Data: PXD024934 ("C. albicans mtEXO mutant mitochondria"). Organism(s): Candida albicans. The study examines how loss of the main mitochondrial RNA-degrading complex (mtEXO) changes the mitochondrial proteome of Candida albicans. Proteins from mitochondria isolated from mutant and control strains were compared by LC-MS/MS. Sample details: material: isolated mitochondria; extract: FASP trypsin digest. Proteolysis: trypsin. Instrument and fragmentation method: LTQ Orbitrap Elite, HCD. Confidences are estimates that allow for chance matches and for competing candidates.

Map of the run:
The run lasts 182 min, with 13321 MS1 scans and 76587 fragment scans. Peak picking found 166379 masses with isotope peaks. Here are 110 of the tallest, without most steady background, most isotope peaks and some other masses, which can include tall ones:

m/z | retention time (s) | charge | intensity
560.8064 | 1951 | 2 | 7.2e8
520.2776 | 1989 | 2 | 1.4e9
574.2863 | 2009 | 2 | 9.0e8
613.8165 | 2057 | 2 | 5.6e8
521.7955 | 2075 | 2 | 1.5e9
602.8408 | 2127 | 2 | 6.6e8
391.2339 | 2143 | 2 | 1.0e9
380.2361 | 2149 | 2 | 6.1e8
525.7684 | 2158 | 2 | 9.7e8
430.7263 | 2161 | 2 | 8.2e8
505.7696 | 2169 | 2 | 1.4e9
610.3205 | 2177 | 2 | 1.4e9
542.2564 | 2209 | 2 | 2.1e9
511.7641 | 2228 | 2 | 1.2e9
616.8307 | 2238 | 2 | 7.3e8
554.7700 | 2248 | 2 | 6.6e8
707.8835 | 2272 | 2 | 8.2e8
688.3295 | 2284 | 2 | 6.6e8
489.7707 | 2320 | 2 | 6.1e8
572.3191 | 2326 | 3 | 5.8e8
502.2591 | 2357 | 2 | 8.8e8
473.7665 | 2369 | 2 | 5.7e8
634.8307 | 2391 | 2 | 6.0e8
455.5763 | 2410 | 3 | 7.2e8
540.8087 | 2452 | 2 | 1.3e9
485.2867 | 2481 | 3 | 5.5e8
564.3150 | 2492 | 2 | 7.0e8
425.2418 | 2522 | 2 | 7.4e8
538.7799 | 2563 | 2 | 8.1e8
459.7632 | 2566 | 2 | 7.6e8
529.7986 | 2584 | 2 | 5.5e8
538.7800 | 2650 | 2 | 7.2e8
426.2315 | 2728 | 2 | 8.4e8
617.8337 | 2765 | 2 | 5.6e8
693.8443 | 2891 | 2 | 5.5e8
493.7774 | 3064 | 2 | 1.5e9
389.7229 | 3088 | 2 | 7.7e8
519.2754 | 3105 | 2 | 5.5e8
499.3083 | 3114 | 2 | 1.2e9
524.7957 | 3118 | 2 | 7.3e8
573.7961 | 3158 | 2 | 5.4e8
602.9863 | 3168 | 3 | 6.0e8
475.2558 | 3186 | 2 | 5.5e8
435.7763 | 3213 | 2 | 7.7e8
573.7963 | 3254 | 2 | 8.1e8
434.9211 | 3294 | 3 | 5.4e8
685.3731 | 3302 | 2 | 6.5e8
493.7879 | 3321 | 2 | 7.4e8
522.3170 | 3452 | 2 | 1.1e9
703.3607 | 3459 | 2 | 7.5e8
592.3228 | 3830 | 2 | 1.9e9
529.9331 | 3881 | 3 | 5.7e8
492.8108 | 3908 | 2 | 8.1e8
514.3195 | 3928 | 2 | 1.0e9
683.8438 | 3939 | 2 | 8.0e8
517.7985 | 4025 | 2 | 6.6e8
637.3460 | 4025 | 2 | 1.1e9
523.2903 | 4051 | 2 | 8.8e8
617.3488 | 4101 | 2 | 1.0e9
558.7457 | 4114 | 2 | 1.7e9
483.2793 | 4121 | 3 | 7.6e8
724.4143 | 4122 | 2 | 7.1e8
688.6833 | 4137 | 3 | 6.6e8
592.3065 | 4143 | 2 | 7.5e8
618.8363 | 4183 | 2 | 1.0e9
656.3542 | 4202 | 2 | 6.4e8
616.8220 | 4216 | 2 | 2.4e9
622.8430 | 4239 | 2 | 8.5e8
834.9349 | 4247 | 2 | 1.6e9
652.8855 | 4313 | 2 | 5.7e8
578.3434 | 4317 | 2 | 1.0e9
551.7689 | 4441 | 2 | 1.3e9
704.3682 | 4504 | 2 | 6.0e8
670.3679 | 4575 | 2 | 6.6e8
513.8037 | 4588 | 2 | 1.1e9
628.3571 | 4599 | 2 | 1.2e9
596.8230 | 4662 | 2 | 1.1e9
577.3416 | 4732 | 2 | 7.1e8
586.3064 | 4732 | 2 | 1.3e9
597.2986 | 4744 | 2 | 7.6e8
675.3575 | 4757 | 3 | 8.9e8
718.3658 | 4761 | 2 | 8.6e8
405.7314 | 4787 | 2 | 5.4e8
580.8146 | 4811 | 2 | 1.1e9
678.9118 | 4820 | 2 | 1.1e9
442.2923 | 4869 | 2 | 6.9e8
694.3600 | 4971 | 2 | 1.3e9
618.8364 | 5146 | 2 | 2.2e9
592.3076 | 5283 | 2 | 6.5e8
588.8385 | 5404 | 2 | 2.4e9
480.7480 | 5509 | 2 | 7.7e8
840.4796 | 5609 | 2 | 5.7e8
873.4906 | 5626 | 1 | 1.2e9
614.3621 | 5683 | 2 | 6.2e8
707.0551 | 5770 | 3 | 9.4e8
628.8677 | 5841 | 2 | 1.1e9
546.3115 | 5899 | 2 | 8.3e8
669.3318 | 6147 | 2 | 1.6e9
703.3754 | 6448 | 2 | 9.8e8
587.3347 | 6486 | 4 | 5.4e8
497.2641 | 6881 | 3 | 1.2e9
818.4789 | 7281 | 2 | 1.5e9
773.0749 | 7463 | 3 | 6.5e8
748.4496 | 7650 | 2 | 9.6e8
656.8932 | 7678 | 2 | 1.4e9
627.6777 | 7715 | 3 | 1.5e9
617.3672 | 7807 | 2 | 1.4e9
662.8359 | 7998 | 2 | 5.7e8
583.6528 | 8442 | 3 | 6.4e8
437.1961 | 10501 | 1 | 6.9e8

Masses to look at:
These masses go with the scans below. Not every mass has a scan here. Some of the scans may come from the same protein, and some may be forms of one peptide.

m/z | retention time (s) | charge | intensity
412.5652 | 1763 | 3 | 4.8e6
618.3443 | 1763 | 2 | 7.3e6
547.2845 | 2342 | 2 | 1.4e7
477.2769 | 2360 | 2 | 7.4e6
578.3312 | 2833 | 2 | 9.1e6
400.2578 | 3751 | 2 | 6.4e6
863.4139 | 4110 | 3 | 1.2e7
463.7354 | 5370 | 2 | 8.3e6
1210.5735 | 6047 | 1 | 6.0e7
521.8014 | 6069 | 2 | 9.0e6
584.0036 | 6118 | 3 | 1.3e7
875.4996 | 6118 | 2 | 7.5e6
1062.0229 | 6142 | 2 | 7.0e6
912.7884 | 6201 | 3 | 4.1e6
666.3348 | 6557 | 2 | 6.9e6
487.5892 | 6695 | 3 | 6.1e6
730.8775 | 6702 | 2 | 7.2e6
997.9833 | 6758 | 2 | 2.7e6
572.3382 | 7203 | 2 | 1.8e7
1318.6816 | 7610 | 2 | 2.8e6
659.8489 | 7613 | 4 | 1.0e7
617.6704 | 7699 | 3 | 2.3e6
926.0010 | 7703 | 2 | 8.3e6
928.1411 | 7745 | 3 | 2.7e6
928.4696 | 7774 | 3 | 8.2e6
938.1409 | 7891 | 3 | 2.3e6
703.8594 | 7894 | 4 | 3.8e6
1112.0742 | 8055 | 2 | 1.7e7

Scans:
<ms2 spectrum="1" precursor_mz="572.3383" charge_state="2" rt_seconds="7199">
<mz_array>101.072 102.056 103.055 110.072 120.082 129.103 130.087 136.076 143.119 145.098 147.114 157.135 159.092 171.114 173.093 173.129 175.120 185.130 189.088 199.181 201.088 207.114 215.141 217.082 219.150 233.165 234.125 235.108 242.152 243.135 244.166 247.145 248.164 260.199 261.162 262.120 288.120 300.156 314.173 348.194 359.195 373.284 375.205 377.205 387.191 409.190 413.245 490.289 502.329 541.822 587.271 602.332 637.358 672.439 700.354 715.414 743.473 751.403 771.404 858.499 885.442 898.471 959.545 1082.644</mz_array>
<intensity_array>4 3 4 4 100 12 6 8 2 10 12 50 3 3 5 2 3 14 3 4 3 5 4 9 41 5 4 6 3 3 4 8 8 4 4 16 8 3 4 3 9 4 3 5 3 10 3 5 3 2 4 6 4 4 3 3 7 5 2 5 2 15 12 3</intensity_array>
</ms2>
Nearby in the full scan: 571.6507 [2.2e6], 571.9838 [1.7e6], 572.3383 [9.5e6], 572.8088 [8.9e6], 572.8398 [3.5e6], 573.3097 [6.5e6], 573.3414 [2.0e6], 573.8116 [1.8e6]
Sequence: AITDAVAELIK
Confidence in the match: confident, 99%
Protein: Sla2p (SLA2, A0A1D8PRF5)
Fragment annotation: 157.135: a2, 185.130: b2, 147.114: y1, 959.545: y9, 129.103: y1-H2O, 288.120: int. TDA, 743.473: y7, 130.087: y1-NH3, 858.499: y8, 260.199: y2, 373.284: y3, 314.173: int. AEL, 672.439: y6, 242.152: int. AVA, 502.329: y4, 102.056: immonium E, 300.156: int. VAE, 413.245: int. VAEL, 387.191: int. TDAV, 771.404: b8
Probably mixed in: FVFNFIETK/2 at m/z 572.81, with 247.145: b2, 248.164: y2, 377.205: y3, 490.289: y4, 637.358: y5, 751.403: y6, 898.471: y7

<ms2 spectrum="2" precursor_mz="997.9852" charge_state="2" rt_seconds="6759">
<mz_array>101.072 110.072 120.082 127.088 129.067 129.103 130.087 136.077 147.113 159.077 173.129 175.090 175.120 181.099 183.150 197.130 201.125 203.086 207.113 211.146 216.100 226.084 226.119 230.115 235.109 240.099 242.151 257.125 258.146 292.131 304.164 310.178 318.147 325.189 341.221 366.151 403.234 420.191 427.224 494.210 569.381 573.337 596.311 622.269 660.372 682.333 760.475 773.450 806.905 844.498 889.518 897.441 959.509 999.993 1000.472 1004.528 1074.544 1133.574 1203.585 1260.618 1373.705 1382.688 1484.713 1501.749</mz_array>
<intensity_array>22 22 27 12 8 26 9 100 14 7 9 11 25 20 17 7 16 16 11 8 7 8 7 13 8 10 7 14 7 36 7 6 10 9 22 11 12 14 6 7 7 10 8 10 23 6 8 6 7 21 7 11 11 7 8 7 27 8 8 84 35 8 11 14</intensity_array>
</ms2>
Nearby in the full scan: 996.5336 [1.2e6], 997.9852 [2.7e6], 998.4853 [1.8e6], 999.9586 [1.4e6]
Sequence: AMYQQLGEDDALSGLVER
Confidence in the match: confident, 99%
Protein: Sla2p (SLA2, A0A1D8PRF5)
Fragment annotation: 136.077: immonium Y, 1260.618: y12, 292.131: int. YQ, 1373.705: y13, 1074.544: y10, 175.120: y1, 660.372: y6, 101.072: immonium Q, 844.498: y8, 201.125: int. LS, 203.086: b2, 257.125: int. QQ, 420.191: int. YQQ, 1501.749: y14, 403.234: y3, 175.090: a2, 959.509: y9, 1484.713: y14-NH3, 366.151: b3, 573.337: y5, 622.269: b5, 173.129: int. LS-CO, 1203.585: y11, 242.151: int. QL, 494.210: b4, 258.146: int. LSG, 304.164: y2, 806.905: y15-NH3++, 773.450: y7

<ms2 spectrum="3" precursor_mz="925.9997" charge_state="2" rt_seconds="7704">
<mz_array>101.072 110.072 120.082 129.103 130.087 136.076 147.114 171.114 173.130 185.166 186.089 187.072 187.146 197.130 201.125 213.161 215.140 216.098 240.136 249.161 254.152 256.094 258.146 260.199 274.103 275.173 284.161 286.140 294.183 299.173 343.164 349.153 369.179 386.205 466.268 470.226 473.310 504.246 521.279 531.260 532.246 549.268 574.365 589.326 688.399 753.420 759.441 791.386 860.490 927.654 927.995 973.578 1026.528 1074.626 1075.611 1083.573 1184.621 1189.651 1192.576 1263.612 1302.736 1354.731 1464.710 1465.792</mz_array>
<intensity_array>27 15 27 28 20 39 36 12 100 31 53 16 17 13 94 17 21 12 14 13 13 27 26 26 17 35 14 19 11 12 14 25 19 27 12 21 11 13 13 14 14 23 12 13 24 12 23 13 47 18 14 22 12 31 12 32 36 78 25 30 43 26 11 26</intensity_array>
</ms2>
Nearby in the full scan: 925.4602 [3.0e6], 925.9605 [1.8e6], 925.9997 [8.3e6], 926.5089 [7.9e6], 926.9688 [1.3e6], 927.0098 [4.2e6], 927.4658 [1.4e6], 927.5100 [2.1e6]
Sequence: SLGQYIDTLTANTNVIK
Confidence in the match: confident, 99%
Protein: Sla2p (SLA2, A0A1D8PRF5)
Fragment annotation: 173.130: a2, 201.125: b2, 1189.651: y11, 186.089: int. GQ, 860.490: y8, 1302.736: y12, 136.076: immonium Y, 147.114: y1, 185.166: int. VI-CO, 1074.626: y10, 129.103: y1-H2O, 101.072: immonium Q, 386.205: b4, 258.146: b3, 260.199: y2, 1465.792: y13, 349.153: int. GQY, 688.399: y6, 549.268: b5, 759.441: y7, 973.578: y9, 215.140: int. TL, 130.087: y1-NH3, 369.179: b4-NH3, 213.161: int. VI, 187.146: int. TL-CO, 532.246: b5-NH3, 240.136: b3-H2O, 531.260: b5-H2O, 197.130: int. TL-H2O, 521.279: a5, 574.365: y5, 171.114: int. LG, 216.098: int. NT, 299.173: int. LGQ, 473.310: y4

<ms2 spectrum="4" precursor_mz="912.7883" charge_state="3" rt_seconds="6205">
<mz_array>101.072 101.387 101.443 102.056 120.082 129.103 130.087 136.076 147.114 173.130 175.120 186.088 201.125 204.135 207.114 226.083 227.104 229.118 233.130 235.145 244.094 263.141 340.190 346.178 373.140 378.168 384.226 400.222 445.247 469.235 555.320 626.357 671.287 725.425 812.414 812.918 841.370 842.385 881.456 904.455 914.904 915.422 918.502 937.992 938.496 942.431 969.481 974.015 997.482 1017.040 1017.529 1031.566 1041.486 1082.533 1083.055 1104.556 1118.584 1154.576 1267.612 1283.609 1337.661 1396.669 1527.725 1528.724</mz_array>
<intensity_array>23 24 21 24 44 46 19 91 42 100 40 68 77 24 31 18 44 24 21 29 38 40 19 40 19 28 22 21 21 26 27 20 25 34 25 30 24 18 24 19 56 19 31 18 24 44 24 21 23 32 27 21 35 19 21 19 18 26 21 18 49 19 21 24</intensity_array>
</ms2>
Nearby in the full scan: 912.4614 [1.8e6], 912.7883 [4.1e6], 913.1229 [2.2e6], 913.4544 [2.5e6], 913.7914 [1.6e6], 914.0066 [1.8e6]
Sequence: SLENEMSALNSTATQQIASKDEQIK
Confidence in the match: probable, 90%
Protein: Sla2p (SLA2, A0A1D8PRF5)
Fragment annotation: 173.130: a2, 201.125: b2, 129.103: y1-H2O, 147.114: y1, 1017.040: y19++, 918.502: y8, 938.496: y17++ isotope, 881.456: y16++, 102.056: immonium E, 101.072: immonium Q, 1031.566: y9, 1082.533: y20++, 130.087: y1-NH3, 937.992: y17++

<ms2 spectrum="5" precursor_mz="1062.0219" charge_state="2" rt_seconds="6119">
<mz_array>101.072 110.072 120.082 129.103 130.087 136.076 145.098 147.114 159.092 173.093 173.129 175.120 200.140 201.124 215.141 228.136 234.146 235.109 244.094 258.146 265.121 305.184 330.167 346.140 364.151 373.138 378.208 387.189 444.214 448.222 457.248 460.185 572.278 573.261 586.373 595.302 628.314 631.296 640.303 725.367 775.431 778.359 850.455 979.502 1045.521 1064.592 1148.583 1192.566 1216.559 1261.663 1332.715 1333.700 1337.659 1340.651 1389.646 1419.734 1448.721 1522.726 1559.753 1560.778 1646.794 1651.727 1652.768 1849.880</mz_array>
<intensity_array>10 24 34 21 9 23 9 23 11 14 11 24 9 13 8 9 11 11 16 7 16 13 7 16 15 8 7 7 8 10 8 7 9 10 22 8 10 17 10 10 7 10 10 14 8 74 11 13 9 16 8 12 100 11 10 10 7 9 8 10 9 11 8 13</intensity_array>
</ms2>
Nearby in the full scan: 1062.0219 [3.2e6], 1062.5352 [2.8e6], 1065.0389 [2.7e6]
Against scan 4, this peptide measures about 613.31 Da lighter. The peaks in common include that scan's b2 and y1. Moved by the same mass: scan 4's y8 to 305.184 (y3 here).
Sequence: SLENEMSALNSTATQQIASK
Confidence in the match: confident, 99%
Protein: Sla2p (SLA2, A0A1D8PRF5)
Fragment annotation: 147.114: y1, 129.103: y1-H2O, 1261.663: y12, 305.184: y3, 201.124: b2, 1148.583: y11, 234.146: y2, 173.129: a2, 1419.734: y14, 573.261: b5, 101.072: immonium Q, 130.087: y1-NH3, 444.214: b4, 1332.715: y13, 330.167: b3, 775.431: y7

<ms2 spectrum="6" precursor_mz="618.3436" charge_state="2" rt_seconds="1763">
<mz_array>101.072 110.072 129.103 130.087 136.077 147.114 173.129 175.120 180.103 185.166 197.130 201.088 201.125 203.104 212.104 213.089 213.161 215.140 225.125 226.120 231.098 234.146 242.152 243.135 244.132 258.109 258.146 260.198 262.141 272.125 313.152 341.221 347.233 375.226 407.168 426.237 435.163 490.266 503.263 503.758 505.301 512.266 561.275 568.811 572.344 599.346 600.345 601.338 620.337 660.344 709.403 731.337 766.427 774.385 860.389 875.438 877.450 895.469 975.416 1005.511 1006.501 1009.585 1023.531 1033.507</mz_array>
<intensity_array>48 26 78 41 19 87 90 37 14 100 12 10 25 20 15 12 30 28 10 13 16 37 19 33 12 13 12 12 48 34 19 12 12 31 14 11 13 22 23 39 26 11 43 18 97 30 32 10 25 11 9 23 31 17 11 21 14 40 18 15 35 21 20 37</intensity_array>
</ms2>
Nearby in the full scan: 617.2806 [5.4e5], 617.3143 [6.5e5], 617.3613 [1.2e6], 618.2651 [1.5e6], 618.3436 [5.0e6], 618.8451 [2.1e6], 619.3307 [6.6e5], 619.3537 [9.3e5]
Sequence: VLQEGHPNTLK
Confidence in the match: confident, 99%
Protein: Sla2p (SLA2, A0A1D8PRF5)
Fragment annotation: 185.166: a2, 572.344: y5, 147.114: y1, 129.103: y1-H2O, 101.072: immonium Q, 130.087: y1-NH3, 895.469: y8, 503.758: y9-NH3++, 1006.501: y9-NH3, 766.427: y7, 213.161: b2, 110.072: immonium H, 503.263: y9-H2O++, 875.438: b8, 1023.531: y9, 313.152: int. PNT, 568.811: y10++, 1005.511: y9-H2O, 877.450: y8-H2O, 260.198: y2, 341.221: b3, 512.266: y9++, 426.237: int. PNTL, 709.403: y6

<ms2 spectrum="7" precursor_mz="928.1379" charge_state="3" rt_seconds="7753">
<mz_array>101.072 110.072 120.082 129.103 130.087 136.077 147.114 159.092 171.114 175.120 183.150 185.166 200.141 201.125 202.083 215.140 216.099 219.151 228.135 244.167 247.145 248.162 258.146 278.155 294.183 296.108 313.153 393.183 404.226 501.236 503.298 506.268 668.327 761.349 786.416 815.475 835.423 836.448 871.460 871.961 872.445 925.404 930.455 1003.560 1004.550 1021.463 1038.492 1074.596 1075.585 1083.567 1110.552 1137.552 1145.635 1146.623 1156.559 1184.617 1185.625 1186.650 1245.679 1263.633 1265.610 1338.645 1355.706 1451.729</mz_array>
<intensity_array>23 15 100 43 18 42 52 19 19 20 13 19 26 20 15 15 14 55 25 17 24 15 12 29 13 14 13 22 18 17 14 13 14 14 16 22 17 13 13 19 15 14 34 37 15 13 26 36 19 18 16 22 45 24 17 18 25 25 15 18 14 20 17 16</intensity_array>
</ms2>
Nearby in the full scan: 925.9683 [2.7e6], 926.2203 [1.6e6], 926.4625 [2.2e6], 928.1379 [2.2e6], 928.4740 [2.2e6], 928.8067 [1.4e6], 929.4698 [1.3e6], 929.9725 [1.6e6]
Sequence: QSNSHEELIVASNEVAASTAQLVAASR
Confidence in the match: probable, 90%
Protein: Sla2p (SLA2, A0A1D8PRF5)
Fragment annotation: 1145.635: y12, 1003.560: y10, 1074.596: y11, 1038.492: b9, 101.072: a1, 1137.552: b10, 815.475: y8, 175.120: y1, 404.226: y4, 110.072: immonium H, 925.404: b8, 761.349: b14-NH3++, 503.298: y5, 216.099: b2, 1021.463: b9-NH3, 258.146: int. VAS

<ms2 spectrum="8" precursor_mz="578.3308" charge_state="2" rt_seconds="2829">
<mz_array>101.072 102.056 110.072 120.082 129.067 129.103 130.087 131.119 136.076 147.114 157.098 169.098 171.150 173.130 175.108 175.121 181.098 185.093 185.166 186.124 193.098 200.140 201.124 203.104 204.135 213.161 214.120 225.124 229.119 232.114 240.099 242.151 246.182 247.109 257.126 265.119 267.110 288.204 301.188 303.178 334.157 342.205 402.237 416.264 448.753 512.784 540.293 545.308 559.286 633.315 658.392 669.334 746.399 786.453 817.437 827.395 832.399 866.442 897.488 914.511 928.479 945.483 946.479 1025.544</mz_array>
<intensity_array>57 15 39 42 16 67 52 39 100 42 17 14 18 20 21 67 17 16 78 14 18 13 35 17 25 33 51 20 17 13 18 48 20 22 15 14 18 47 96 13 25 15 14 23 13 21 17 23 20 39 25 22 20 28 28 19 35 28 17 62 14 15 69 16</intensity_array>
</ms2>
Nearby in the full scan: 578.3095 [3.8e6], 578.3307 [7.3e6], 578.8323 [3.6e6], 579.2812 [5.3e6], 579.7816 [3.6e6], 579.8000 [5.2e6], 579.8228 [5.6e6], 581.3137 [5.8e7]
Sequence: IQQQLELQR
Confidence in the match: confident, 99%
Protein: Sla2p (SLA2, A0A1D8PRF5)
Fragment annotation: 175.121: y1, 914.511: y7, 101.072: immonium Q, 242.151: b2, 786.453: y6, 658.392: y5, 545.308: y4, 416.264: y3, 512.784: y8-H2O++, 225.124: b2-NH3, 897.488: y7-NH3, 1025.544: y8-NH3, 102.056: immonium E, 448.753: y7-H2O++, 303.178: y2

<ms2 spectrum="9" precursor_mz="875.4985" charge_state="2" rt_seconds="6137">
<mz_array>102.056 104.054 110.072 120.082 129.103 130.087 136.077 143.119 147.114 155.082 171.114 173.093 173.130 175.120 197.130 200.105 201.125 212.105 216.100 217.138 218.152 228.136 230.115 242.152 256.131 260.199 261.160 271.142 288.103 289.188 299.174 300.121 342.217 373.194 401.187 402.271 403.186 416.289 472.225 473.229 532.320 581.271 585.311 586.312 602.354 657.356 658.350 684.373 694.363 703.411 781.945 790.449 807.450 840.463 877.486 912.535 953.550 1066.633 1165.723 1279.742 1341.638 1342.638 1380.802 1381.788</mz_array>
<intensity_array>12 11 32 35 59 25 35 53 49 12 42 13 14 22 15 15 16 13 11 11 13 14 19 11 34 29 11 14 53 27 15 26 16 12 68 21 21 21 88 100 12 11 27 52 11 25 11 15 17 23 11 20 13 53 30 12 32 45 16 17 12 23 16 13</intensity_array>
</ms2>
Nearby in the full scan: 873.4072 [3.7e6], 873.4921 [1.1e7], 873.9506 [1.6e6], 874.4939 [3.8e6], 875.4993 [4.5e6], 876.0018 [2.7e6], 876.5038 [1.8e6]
Sequence: AVAGATNVLIHTADGVLK
Confidence in the match: confident, 99%
Protein: Sla2p (SLA2, A0A1D8PRF5)
Fragment annotation: 129.103: y1-H2O, 143.119: a2, 840.463: y8, 147.114: y1, 1066.633: y10, 171.114: b2, 110.072: immonium H, 953.550: y9, 260.199: y2, 130.087: y1-NH3, 416.289: y4, 790.449: y16++, 230.115: int. GAT, 1279.742: y12, 1380.802: y13, 299.174: b4, 200.105: int. AGA, 684.373: b8, 228.136: int. VAG, 212.105: int. GAT-H2O, 242.152: b3, 602.354: y6

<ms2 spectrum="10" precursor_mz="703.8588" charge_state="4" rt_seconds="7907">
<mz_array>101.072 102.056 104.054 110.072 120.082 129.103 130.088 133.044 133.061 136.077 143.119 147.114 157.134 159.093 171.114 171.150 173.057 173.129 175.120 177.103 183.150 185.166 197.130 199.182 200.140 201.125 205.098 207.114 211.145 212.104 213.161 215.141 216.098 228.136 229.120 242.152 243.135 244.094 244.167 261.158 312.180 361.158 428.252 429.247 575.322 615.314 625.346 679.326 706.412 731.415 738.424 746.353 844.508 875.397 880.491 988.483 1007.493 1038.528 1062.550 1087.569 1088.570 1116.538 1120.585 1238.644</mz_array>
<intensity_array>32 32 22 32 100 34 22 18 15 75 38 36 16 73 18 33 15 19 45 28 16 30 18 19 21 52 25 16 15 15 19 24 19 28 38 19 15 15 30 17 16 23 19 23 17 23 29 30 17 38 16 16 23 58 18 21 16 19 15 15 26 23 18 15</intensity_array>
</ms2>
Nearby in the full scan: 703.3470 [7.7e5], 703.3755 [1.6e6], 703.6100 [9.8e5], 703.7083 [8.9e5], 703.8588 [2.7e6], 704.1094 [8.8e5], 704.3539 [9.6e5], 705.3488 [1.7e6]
Sequence: LRDTEMELQITNESLDNALAELHR picked at isotope +1
Confidence in the match: probable, 90%
Protein: Sla2p (SLA2, A0A1D8PRF5)
Fragment annotation: 875.397: b7, 175.120: y1, 102.056: immonium E, 110.072: immonium H, 101.072: immonium Q, 625.346: y5, 615.314: b5, 1116.538: b9, 104.054: immonium M, 988.483: b8, 1038.528: y9, 746.353: b6, 738.424: y6, 312.180: y2, 1238.644: y11

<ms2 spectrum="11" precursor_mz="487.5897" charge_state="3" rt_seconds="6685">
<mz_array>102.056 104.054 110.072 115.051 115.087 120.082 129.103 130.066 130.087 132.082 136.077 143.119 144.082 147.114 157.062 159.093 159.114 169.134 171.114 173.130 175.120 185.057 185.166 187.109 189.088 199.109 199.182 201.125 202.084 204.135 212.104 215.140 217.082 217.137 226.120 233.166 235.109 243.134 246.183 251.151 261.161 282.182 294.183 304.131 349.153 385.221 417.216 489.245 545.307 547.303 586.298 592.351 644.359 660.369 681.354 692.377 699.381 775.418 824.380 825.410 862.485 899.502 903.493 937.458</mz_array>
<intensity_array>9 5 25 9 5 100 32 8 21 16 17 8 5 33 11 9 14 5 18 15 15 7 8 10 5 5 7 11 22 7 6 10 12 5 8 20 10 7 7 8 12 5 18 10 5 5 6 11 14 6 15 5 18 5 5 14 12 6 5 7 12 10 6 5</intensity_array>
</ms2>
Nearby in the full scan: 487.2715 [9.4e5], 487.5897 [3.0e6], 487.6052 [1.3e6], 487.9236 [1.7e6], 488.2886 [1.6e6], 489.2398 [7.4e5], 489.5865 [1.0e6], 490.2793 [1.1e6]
Sequence: VSELEHDLLMFK
Confidence in the match: probable, 90%
Protein: Sla2p (SLA2, A0A1D8PRF5)
Fragment annotation: 120.082: immonium F, 147.114: y1, 129.103: y1-H2O, 110.072: immonium H, 130.087: y1-NH3, 294.183: y2, 159.114: a2, 187.109: b2, 102.056: immonium E, 104.054: immonium M

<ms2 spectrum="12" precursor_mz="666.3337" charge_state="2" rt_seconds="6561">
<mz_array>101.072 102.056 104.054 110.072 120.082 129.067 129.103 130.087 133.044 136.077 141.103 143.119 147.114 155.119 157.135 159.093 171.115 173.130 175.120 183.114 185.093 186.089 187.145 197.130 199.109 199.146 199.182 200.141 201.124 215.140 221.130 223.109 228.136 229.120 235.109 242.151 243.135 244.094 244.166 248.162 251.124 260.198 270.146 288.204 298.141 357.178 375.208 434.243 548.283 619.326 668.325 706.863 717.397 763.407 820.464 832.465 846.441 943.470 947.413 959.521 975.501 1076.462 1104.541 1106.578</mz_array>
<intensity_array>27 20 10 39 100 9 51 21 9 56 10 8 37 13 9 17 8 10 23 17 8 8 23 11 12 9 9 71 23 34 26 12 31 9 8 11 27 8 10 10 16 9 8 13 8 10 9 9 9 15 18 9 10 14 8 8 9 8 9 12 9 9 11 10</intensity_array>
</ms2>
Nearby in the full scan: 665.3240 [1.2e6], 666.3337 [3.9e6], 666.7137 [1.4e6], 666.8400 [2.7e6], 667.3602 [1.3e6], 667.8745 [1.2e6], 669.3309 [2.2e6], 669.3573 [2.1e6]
Sequence: NLEDQIANWTK
Confidence in the match: confident, 99%
Protein: Sla2p (SLA2, A0A1D8PRF5)
Fragment annotation: 200.141: a2, 129.103: y1-H2O, 147.114: y1, 228.136: b2, 101.072: immonium Q, 130.087: y1-NH3, 102.056: immonium E, 159.093: immonium W, 619.326: y5, 1104.541: y9, 357.178: b3, 248.162: y2, 548.283: y4, 434.243: y3, 975.501: y8

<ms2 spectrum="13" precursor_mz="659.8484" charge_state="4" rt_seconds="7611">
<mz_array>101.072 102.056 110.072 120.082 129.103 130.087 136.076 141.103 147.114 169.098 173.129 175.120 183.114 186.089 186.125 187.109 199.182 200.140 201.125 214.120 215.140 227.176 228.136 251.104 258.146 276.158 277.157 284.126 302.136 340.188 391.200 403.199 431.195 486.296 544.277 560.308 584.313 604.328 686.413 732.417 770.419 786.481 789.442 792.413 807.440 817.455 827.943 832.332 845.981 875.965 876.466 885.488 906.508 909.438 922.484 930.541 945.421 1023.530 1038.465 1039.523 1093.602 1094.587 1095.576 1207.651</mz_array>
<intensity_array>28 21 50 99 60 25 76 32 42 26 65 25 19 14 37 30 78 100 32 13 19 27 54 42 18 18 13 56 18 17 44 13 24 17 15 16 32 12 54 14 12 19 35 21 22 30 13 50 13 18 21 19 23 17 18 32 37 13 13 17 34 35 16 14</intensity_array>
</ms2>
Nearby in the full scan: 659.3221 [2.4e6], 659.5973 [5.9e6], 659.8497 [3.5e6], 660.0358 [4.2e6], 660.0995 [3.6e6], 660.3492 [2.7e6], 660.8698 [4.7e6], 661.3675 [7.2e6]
Sequence: TKEDQDDIINAQIDHILLANVEK picked at isotope +1
Confidence in the match: probable, 90%
Protein: Sla2p (SLA2, A0A1D8PRF5)
Fragment annotation: 129.103: y1-H2O, 832.332: b7, 110.072: immonium H, 147.114: y1, 945.421: b8, 789.442: y14++, 101.072: immonium Q, 130.087: y1-NH3, 102.056: immonium E, 786.481: y7, 276.158: y2, 258.146: y2-H2O, 560.308: y5, 732.417: y13++, 845.981: y15++

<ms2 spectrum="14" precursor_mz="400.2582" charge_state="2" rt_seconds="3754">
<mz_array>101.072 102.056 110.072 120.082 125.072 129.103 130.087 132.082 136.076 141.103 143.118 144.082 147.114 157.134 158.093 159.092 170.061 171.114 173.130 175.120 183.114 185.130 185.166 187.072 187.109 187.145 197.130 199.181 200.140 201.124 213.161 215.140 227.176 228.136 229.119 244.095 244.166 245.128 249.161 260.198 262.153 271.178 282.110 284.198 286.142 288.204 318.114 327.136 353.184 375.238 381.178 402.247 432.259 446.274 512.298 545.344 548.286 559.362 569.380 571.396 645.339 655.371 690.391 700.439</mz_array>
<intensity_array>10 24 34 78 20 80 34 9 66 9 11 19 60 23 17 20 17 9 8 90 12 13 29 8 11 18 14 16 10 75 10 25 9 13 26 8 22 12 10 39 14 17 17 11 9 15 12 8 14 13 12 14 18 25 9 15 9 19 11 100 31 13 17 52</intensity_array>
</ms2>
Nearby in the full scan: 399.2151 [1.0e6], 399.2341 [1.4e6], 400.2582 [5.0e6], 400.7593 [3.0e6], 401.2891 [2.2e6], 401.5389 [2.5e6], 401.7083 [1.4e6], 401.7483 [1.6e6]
Sequence: VEGLLIR
Confidence in the match: confident, 98%
Protein: Sla2p (SLA2, A0A1D8PRF5)
Fragment annotation: 571.396: y5, 175.120: y1, 201.124: a2, 700.439: y6, 229.119: b2, 102.056: immonium E, 271.178: y2-NH3, 158.093: y1-NH3, 288.204: y2, 284.198: int. GLL, 286.142: b3

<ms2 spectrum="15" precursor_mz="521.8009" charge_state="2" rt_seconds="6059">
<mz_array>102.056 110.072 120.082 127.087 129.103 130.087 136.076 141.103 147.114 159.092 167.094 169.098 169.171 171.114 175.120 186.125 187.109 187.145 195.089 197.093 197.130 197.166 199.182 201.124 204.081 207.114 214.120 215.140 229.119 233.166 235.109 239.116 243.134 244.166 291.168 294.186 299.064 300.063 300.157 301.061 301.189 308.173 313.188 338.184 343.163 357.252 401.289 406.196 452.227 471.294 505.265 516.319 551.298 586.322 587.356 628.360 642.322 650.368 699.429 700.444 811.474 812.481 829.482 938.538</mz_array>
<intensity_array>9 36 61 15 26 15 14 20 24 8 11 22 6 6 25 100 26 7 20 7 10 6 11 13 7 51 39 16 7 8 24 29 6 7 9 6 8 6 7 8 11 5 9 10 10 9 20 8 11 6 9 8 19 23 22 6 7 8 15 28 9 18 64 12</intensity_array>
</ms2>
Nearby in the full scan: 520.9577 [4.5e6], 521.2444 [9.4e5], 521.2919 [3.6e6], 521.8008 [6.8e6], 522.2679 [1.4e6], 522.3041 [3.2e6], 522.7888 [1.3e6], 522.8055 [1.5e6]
Sequence: NVELADLIR
Confidence in the match: confident, 99%
Protein: Sla2p (SLA2, A0A1D8PRF5)
Fragment annotation: 186.125: a2, 829.482: y7, 214.120: b2, 700.444: y6, 175.120: y1, 587.356: y5, 401.289: y3, 343.163: b3, 102.056: immonium E, 811.474: y7-H2O, 516.319: y4, 300.157: int. LAD, 197.093: b2-NH3
Probably mixed in: THVNVVVIGHVDSGK/3 at m/z 520.96, with 147.114: y1, 239.116: b2, 291.168: y3, 338.184: b3, 406.196: y4, 452.227: b4, 505.265: y5, 551.298: b5, 642.322: y6, 650.368: b6

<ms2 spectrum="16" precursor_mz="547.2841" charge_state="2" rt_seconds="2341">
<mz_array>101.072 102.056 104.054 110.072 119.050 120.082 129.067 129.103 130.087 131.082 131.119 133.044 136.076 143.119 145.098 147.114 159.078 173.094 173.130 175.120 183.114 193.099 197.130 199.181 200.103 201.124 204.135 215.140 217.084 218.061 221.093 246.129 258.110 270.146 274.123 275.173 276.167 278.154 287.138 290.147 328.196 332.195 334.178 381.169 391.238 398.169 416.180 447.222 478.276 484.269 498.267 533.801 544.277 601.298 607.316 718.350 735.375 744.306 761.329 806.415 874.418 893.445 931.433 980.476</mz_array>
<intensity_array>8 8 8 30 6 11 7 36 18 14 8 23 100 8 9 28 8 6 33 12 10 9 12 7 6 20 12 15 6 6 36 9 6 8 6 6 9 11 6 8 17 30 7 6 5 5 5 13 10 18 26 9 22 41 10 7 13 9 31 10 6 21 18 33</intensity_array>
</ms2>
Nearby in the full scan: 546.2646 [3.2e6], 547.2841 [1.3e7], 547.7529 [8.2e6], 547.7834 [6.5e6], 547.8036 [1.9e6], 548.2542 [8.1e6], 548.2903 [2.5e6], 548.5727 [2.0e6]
Sequence: ISSAQESIMK
Confidence in the match: confident, 99%
Protein: Sla2p (SLA2, A0A1D8PRF5)
Fragment annotation: 129.103: y1-H2O, 173.130: a2, 980.476: y9, 147.114: y1, 893.445: y8, 201.124: b2, 130.087: y1-NH3, 735.375: y6, 447.222: y8++, 278.154: y2, 806.415: y7, 607.316: y5, 478.276: y4, 183.114: b2-H2O, 104.054: immonium M, 101.072: immonium Q, 270.146: b3-H2O, 102.056: immonium E, 718.350: y6-NH3, 287.138: int. SAQ, 416.180: int. SAQE, 391.238: y3

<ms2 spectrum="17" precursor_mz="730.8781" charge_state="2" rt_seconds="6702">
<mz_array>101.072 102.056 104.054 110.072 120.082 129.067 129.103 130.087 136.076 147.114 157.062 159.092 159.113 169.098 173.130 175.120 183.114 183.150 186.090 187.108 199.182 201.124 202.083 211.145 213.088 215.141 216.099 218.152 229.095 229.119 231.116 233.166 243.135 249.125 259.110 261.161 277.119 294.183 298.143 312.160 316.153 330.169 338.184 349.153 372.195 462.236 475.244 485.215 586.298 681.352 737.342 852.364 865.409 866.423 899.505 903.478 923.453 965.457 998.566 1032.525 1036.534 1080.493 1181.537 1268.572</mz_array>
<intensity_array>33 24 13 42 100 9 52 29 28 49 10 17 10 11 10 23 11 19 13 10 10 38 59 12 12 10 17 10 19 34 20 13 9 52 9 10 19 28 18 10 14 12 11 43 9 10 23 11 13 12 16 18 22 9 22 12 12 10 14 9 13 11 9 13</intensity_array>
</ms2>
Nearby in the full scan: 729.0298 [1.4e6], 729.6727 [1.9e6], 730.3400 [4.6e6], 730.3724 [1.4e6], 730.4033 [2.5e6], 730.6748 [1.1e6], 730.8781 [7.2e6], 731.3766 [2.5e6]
The same neutral mass as scan 11, in a different charge state and at about the same time. The peaks in common include scan 11's b2, y1 and y2.
Sequence: VSELEHDLLMFK
Confidence in the match: confident, 99%
Protein: Sla2p (SLA2, A0A1D8PRF5)
Fragment annotation: 120.082: immonium F, 129.103: y1-H2O, 147.114: y1, 110.072: immonium H, 130.087: y1-NH3, 294.183: y2, 102.056: immonium E, 298.143: b3-H2O, 316.153: b3, 104.054: immonium M, 1036.534: b9, 903.478: y7, 330.169: int. SEL, 923.453: b8, 681.352: y11++, 169.098: b2-H2O, 462.236: b8++, 187.108: b2, 159.113: a2, 312.160: int. SEL-H2O, 1032.525: y8

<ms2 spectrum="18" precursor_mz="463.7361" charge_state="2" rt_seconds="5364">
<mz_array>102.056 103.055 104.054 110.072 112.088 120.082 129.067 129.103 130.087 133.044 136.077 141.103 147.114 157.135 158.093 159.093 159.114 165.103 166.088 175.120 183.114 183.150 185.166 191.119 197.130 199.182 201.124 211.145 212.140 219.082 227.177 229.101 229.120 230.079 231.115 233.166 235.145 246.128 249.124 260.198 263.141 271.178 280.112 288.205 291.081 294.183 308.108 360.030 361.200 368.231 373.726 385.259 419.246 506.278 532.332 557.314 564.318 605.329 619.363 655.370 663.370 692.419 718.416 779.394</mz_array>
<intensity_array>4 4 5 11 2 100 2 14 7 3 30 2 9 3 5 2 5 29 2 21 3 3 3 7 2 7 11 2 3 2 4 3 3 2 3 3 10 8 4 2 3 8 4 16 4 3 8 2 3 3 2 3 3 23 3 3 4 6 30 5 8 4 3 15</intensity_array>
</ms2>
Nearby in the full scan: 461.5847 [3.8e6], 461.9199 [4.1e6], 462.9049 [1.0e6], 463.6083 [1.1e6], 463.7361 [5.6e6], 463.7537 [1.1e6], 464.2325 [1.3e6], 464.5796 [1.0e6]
Sequence: FC(cam)ISMLR
Confidence in the match: confident, 99%
Protein: Sla2p (SLA2, A0A1D8PRF5)
Fragment annotation: 120.082: immonium F, 619.363: y5, 506.278: y4, 175.120: y1, 288.205: y2, 779.394: y6, 201.124: int. IS, 308.108: b2, 271.178: y2-NH3, 158.093: y1-NH3, 104.054: immonium M, 280.112: a2, 419.246: y3, 133.044: immonium C(cam), 183.114: int. IS-H2O, 112.088: immonium R-NH3, 219.082: int. SM

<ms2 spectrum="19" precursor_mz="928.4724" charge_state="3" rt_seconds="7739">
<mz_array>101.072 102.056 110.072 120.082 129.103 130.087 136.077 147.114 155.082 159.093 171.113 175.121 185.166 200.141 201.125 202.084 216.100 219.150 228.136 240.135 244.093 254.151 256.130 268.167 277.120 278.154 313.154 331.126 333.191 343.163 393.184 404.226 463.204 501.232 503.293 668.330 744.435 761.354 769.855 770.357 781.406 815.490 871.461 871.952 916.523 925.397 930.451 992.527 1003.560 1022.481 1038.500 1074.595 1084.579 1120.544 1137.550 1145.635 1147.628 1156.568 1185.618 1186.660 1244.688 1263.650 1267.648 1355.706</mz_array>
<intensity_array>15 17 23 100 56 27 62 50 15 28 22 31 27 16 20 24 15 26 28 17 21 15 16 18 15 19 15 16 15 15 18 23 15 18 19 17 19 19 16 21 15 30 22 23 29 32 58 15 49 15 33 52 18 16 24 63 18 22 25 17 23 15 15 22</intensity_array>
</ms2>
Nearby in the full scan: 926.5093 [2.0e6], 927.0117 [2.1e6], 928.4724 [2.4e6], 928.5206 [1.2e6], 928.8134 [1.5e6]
Sequence: QSNSHEELIVASNEVAASTAQLVAASR picked at isotope +1
Confidence in the match: likely, 70%
Next best: QSNSHEELIVASN(deam)EVAASTAQLVAASR - unlikely, 30%
Protein: Sla2p (SLA2, A0A1D8PRF5)
Fragment annotation for the first candidate: 1145.635: y12, 1074.595: y11, 1003.560: y10, 1038.500: b9, 925.397: b8, 175.121: y1, 916.523: y9, 1137.550: b10, 404.226: y4, 1244.688: y13, 110.072: immonium H, 1355.706: y14-H2O, 770.357: b14++ isotope, 744.435: y7, 761.354: b14-NH3++, 503.293: y5, 102.056: immonium E, 769.855: b14++, 331.126: int. SNE, 1120.544: b10-NH3, 101.072: a1, 343.163: int. NEV, 333.191: y3, 463.204: b8++, 216.100: b2

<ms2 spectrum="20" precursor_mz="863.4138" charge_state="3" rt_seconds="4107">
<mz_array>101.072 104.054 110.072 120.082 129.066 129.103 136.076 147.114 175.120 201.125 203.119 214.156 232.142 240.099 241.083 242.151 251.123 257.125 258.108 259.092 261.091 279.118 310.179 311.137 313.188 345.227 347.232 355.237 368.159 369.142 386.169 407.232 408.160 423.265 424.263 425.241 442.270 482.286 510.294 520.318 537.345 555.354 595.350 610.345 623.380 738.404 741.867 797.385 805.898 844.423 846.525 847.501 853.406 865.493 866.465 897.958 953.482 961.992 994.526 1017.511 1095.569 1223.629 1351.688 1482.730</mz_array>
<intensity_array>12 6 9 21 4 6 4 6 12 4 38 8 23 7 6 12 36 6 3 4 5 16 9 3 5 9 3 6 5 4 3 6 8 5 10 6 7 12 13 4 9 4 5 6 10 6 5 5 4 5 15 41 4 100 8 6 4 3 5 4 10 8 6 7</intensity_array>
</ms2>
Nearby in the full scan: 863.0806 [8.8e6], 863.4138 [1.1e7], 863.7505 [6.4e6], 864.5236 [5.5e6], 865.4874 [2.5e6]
Sequence: FMEEQQALQMQQTQQQQHIGR picked at isotope +1
Confidence in the match: confident, 98%
Protein: Sla2p (SLA2, A0A1D8PRF5)
Fragment annotation: 251.123: a2, 232.142: y2, 120.082: immonium F, 279.118: b2, 101.072: immonium Q, 482.286: y4, 175.120: y1, 1095.569: y9, 110.072: immonium H, 345.227: y3, 866.465: y7, 1223.629: y10, 408.160: b3, 1482.730: y12, 1351.688: y11, 897.958: y15++, 738.404: y6, 104.054: immonium M, 610.345: y5, 994.526: y8, 313.188: int. QAL, 797.385: y13-NH3++, 368.159: int. EQQ-H2O, 741.867: y12++, 953.482: y16-NH3++, 1017.511: y17-NH3++, 805.898: y13++, 961.992: y16++, 386.169: int. EQQ

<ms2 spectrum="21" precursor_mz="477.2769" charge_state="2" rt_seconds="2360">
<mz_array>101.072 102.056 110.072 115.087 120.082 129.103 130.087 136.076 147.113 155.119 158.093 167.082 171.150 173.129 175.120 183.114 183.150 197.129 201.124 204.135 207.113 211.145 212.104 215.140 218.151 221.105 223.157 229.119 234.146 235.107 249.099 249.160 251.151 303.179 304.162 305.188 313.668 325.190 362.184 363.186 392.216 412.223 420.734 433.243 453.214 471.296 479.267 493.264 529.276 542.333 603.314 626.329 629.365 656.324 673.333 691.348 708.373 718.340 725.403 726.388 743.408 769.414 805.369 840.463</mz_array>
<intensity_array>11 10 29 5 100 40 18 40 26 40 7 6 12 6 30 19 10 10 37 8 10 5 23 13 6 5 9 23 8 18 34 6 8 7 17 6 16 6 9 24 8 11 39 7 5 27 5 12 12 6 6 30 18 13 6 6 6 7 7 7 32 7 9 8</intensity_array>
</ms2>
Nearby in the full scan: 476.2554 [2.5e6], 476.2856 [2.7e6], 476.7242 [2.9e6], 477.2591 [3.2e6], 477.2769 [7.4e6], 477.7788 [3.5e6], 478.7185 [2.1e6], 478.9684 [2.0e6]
Sequence: LPNSAPNLK
Confidence in the match: confident, 99%
Protein: Sla2p (SLA2, A0A1D8PRF5)
Fragment annotation: 129.103: y1-H2O, 420.734: y8++, 743.408: y7, 471.296: y4, 147.113: y1, 629.365: y6, 130.087: y1-NH3, 412.223: b4, 183.150: a2, 840.463: y8, 726.388: y7-NH3, 725.403: y7-H2O, 325.190: b3, 542.333: y5, 211.145: b2

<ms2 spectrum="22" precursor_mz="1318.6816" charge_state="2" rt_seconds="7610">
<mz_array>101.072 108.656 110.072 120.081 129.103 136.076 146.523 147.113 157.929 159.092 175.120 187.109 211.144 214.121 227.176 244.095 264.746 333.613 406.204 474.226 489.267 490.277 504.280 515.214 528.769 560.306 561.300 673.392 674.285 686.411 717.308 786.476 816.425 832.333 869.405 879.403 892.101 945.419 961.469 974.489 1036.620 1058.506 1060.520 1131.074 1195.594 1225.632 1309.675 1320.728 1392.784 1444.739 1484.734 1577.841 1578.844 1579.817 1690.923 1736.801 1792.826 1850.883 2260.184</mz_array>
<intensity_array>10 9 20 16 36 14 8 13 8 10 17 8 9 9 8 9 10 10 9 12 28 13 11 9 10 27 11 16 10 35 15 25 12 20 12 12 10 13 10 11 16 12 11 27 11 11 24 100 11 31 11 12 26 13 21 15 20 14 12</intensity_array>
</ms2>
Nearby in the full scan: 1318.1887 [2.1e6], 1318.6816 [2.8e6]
Sequence: TKEDQDDIIN(deam)AQIDHILLANVEK
Confidence in the match: likely, 75%
Next best: TKEDQDDIINAQ(deam)IDHILLANVEK - unlikely, 10%
Protein: Sla2p (SLA2, A0A1D8PRF5)
Fragment annotation for the first candidate: 129.103: y1-H2O, 489.267: y4, 1131.074: y20-NH3++, 560.306: y5, 1578.844: y14, 786.476: y7, 1309.675: precursor-H2O++, 832.333: b7, 110.072: immonium H, 673.392: y6, 1036.620: y9, 717.308: b6, 1850.883: b16, 945.419: b8, 147.113: y1, 869.405: b15++, 1058.506: b9, 474.226: b4, 1195.594: y21-NH3++, 1392.784: y12, 101.072: immonium Q

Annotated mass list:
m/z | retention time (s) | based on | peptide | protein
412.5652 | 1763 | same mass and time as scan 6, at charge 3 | VLQEGHPNTLK | SLA2
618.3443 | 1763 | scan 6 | VLQEGHPNTLK | SLA2
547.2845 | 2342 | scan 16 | ISSAQESIMK | SLA2
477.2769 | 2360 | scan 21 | LPNSAPNLK | SLA2
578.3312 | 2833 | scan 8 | IQQQLELQR | SLA2
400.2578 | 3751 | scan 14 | VEGLLIR | SLA2
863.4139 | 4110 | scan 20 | FMEEQQALQMQQTQQQQHIGR picked at isotope +1 | SLA2
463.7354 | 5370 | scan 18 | FC(cam)ISMLR | SLA2
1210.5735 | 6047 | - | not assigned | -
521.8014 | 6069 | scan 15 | NVELADLIR | SLA2
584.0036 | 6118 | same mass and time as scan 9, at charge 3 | AVAGATNVLIHTADGVLK | SLA2
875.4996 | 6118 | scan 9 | AVAGATNVLIHTADGVLK | SLA2
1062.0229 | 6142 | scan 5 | SLENEMSALNSTATQQIASK | SLA2
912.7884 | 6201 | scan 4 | SLENEMSALNSTATQQIASKDEQIK | SLA2
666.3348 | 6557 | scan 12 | NLEDQIANWTK | SLA2
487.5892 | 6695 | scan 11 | VSELEHDLLMFK | SLA2
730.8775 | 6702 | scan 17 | VSELEHDLLMFK | SLA2
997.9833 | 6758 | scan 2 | AMYQQLGEDDALSGLVER | SLA2
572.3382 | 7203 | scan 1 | AITDAVAELIK | SLA2
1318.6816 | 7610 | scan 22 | TKEDQDDIIN(deam)AQIDHILLANVEK (site uncertain) | SLA2
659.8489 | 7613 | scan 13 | TKEDQDDIINAQIDHILLANVEK picked at isotope +1 | SLA2
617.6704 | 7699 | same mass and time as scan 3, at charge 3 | SLGQYIDTLTANTNVIK | SLA2
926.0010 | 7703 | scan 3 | SLGQYIDTLTANTNVIK | SLA2
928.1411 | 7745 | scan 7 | QSNSHEELIVASNEVAASTAQLVAASR | SLA2
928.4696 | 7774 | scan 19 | QSNSHEELIVASNEVAASTAQLVAASR picked at isotope +1 (uncertain) | SLA2
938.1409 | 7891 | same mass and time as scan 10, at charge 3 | LRDTEMELQITNESLDNALAELHR picked at isotope +1 | SLA2
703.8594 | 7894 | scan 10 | LRDTEMELQITNESLDNALAELHR picked at isotope +1 | SLA2
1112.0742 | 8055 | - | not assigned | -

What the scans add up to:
- Scans 1, 2, 3, 4, 5, 6, 7, 8, 9, 10, 11, 12, 13, 14, 15, 16, 17, 18, 19, 20, 21 and 22: 19 peptides of Sla2p (SLA2, A0A1D8PRF5). These scans cover residues 70-80, 199-223, 253-261, 332-340, 365-397, 416-451, 481-490, 502-510, 593-639, 798-814, 872-882, 919-963 and 994-1000 of its 1063 residues.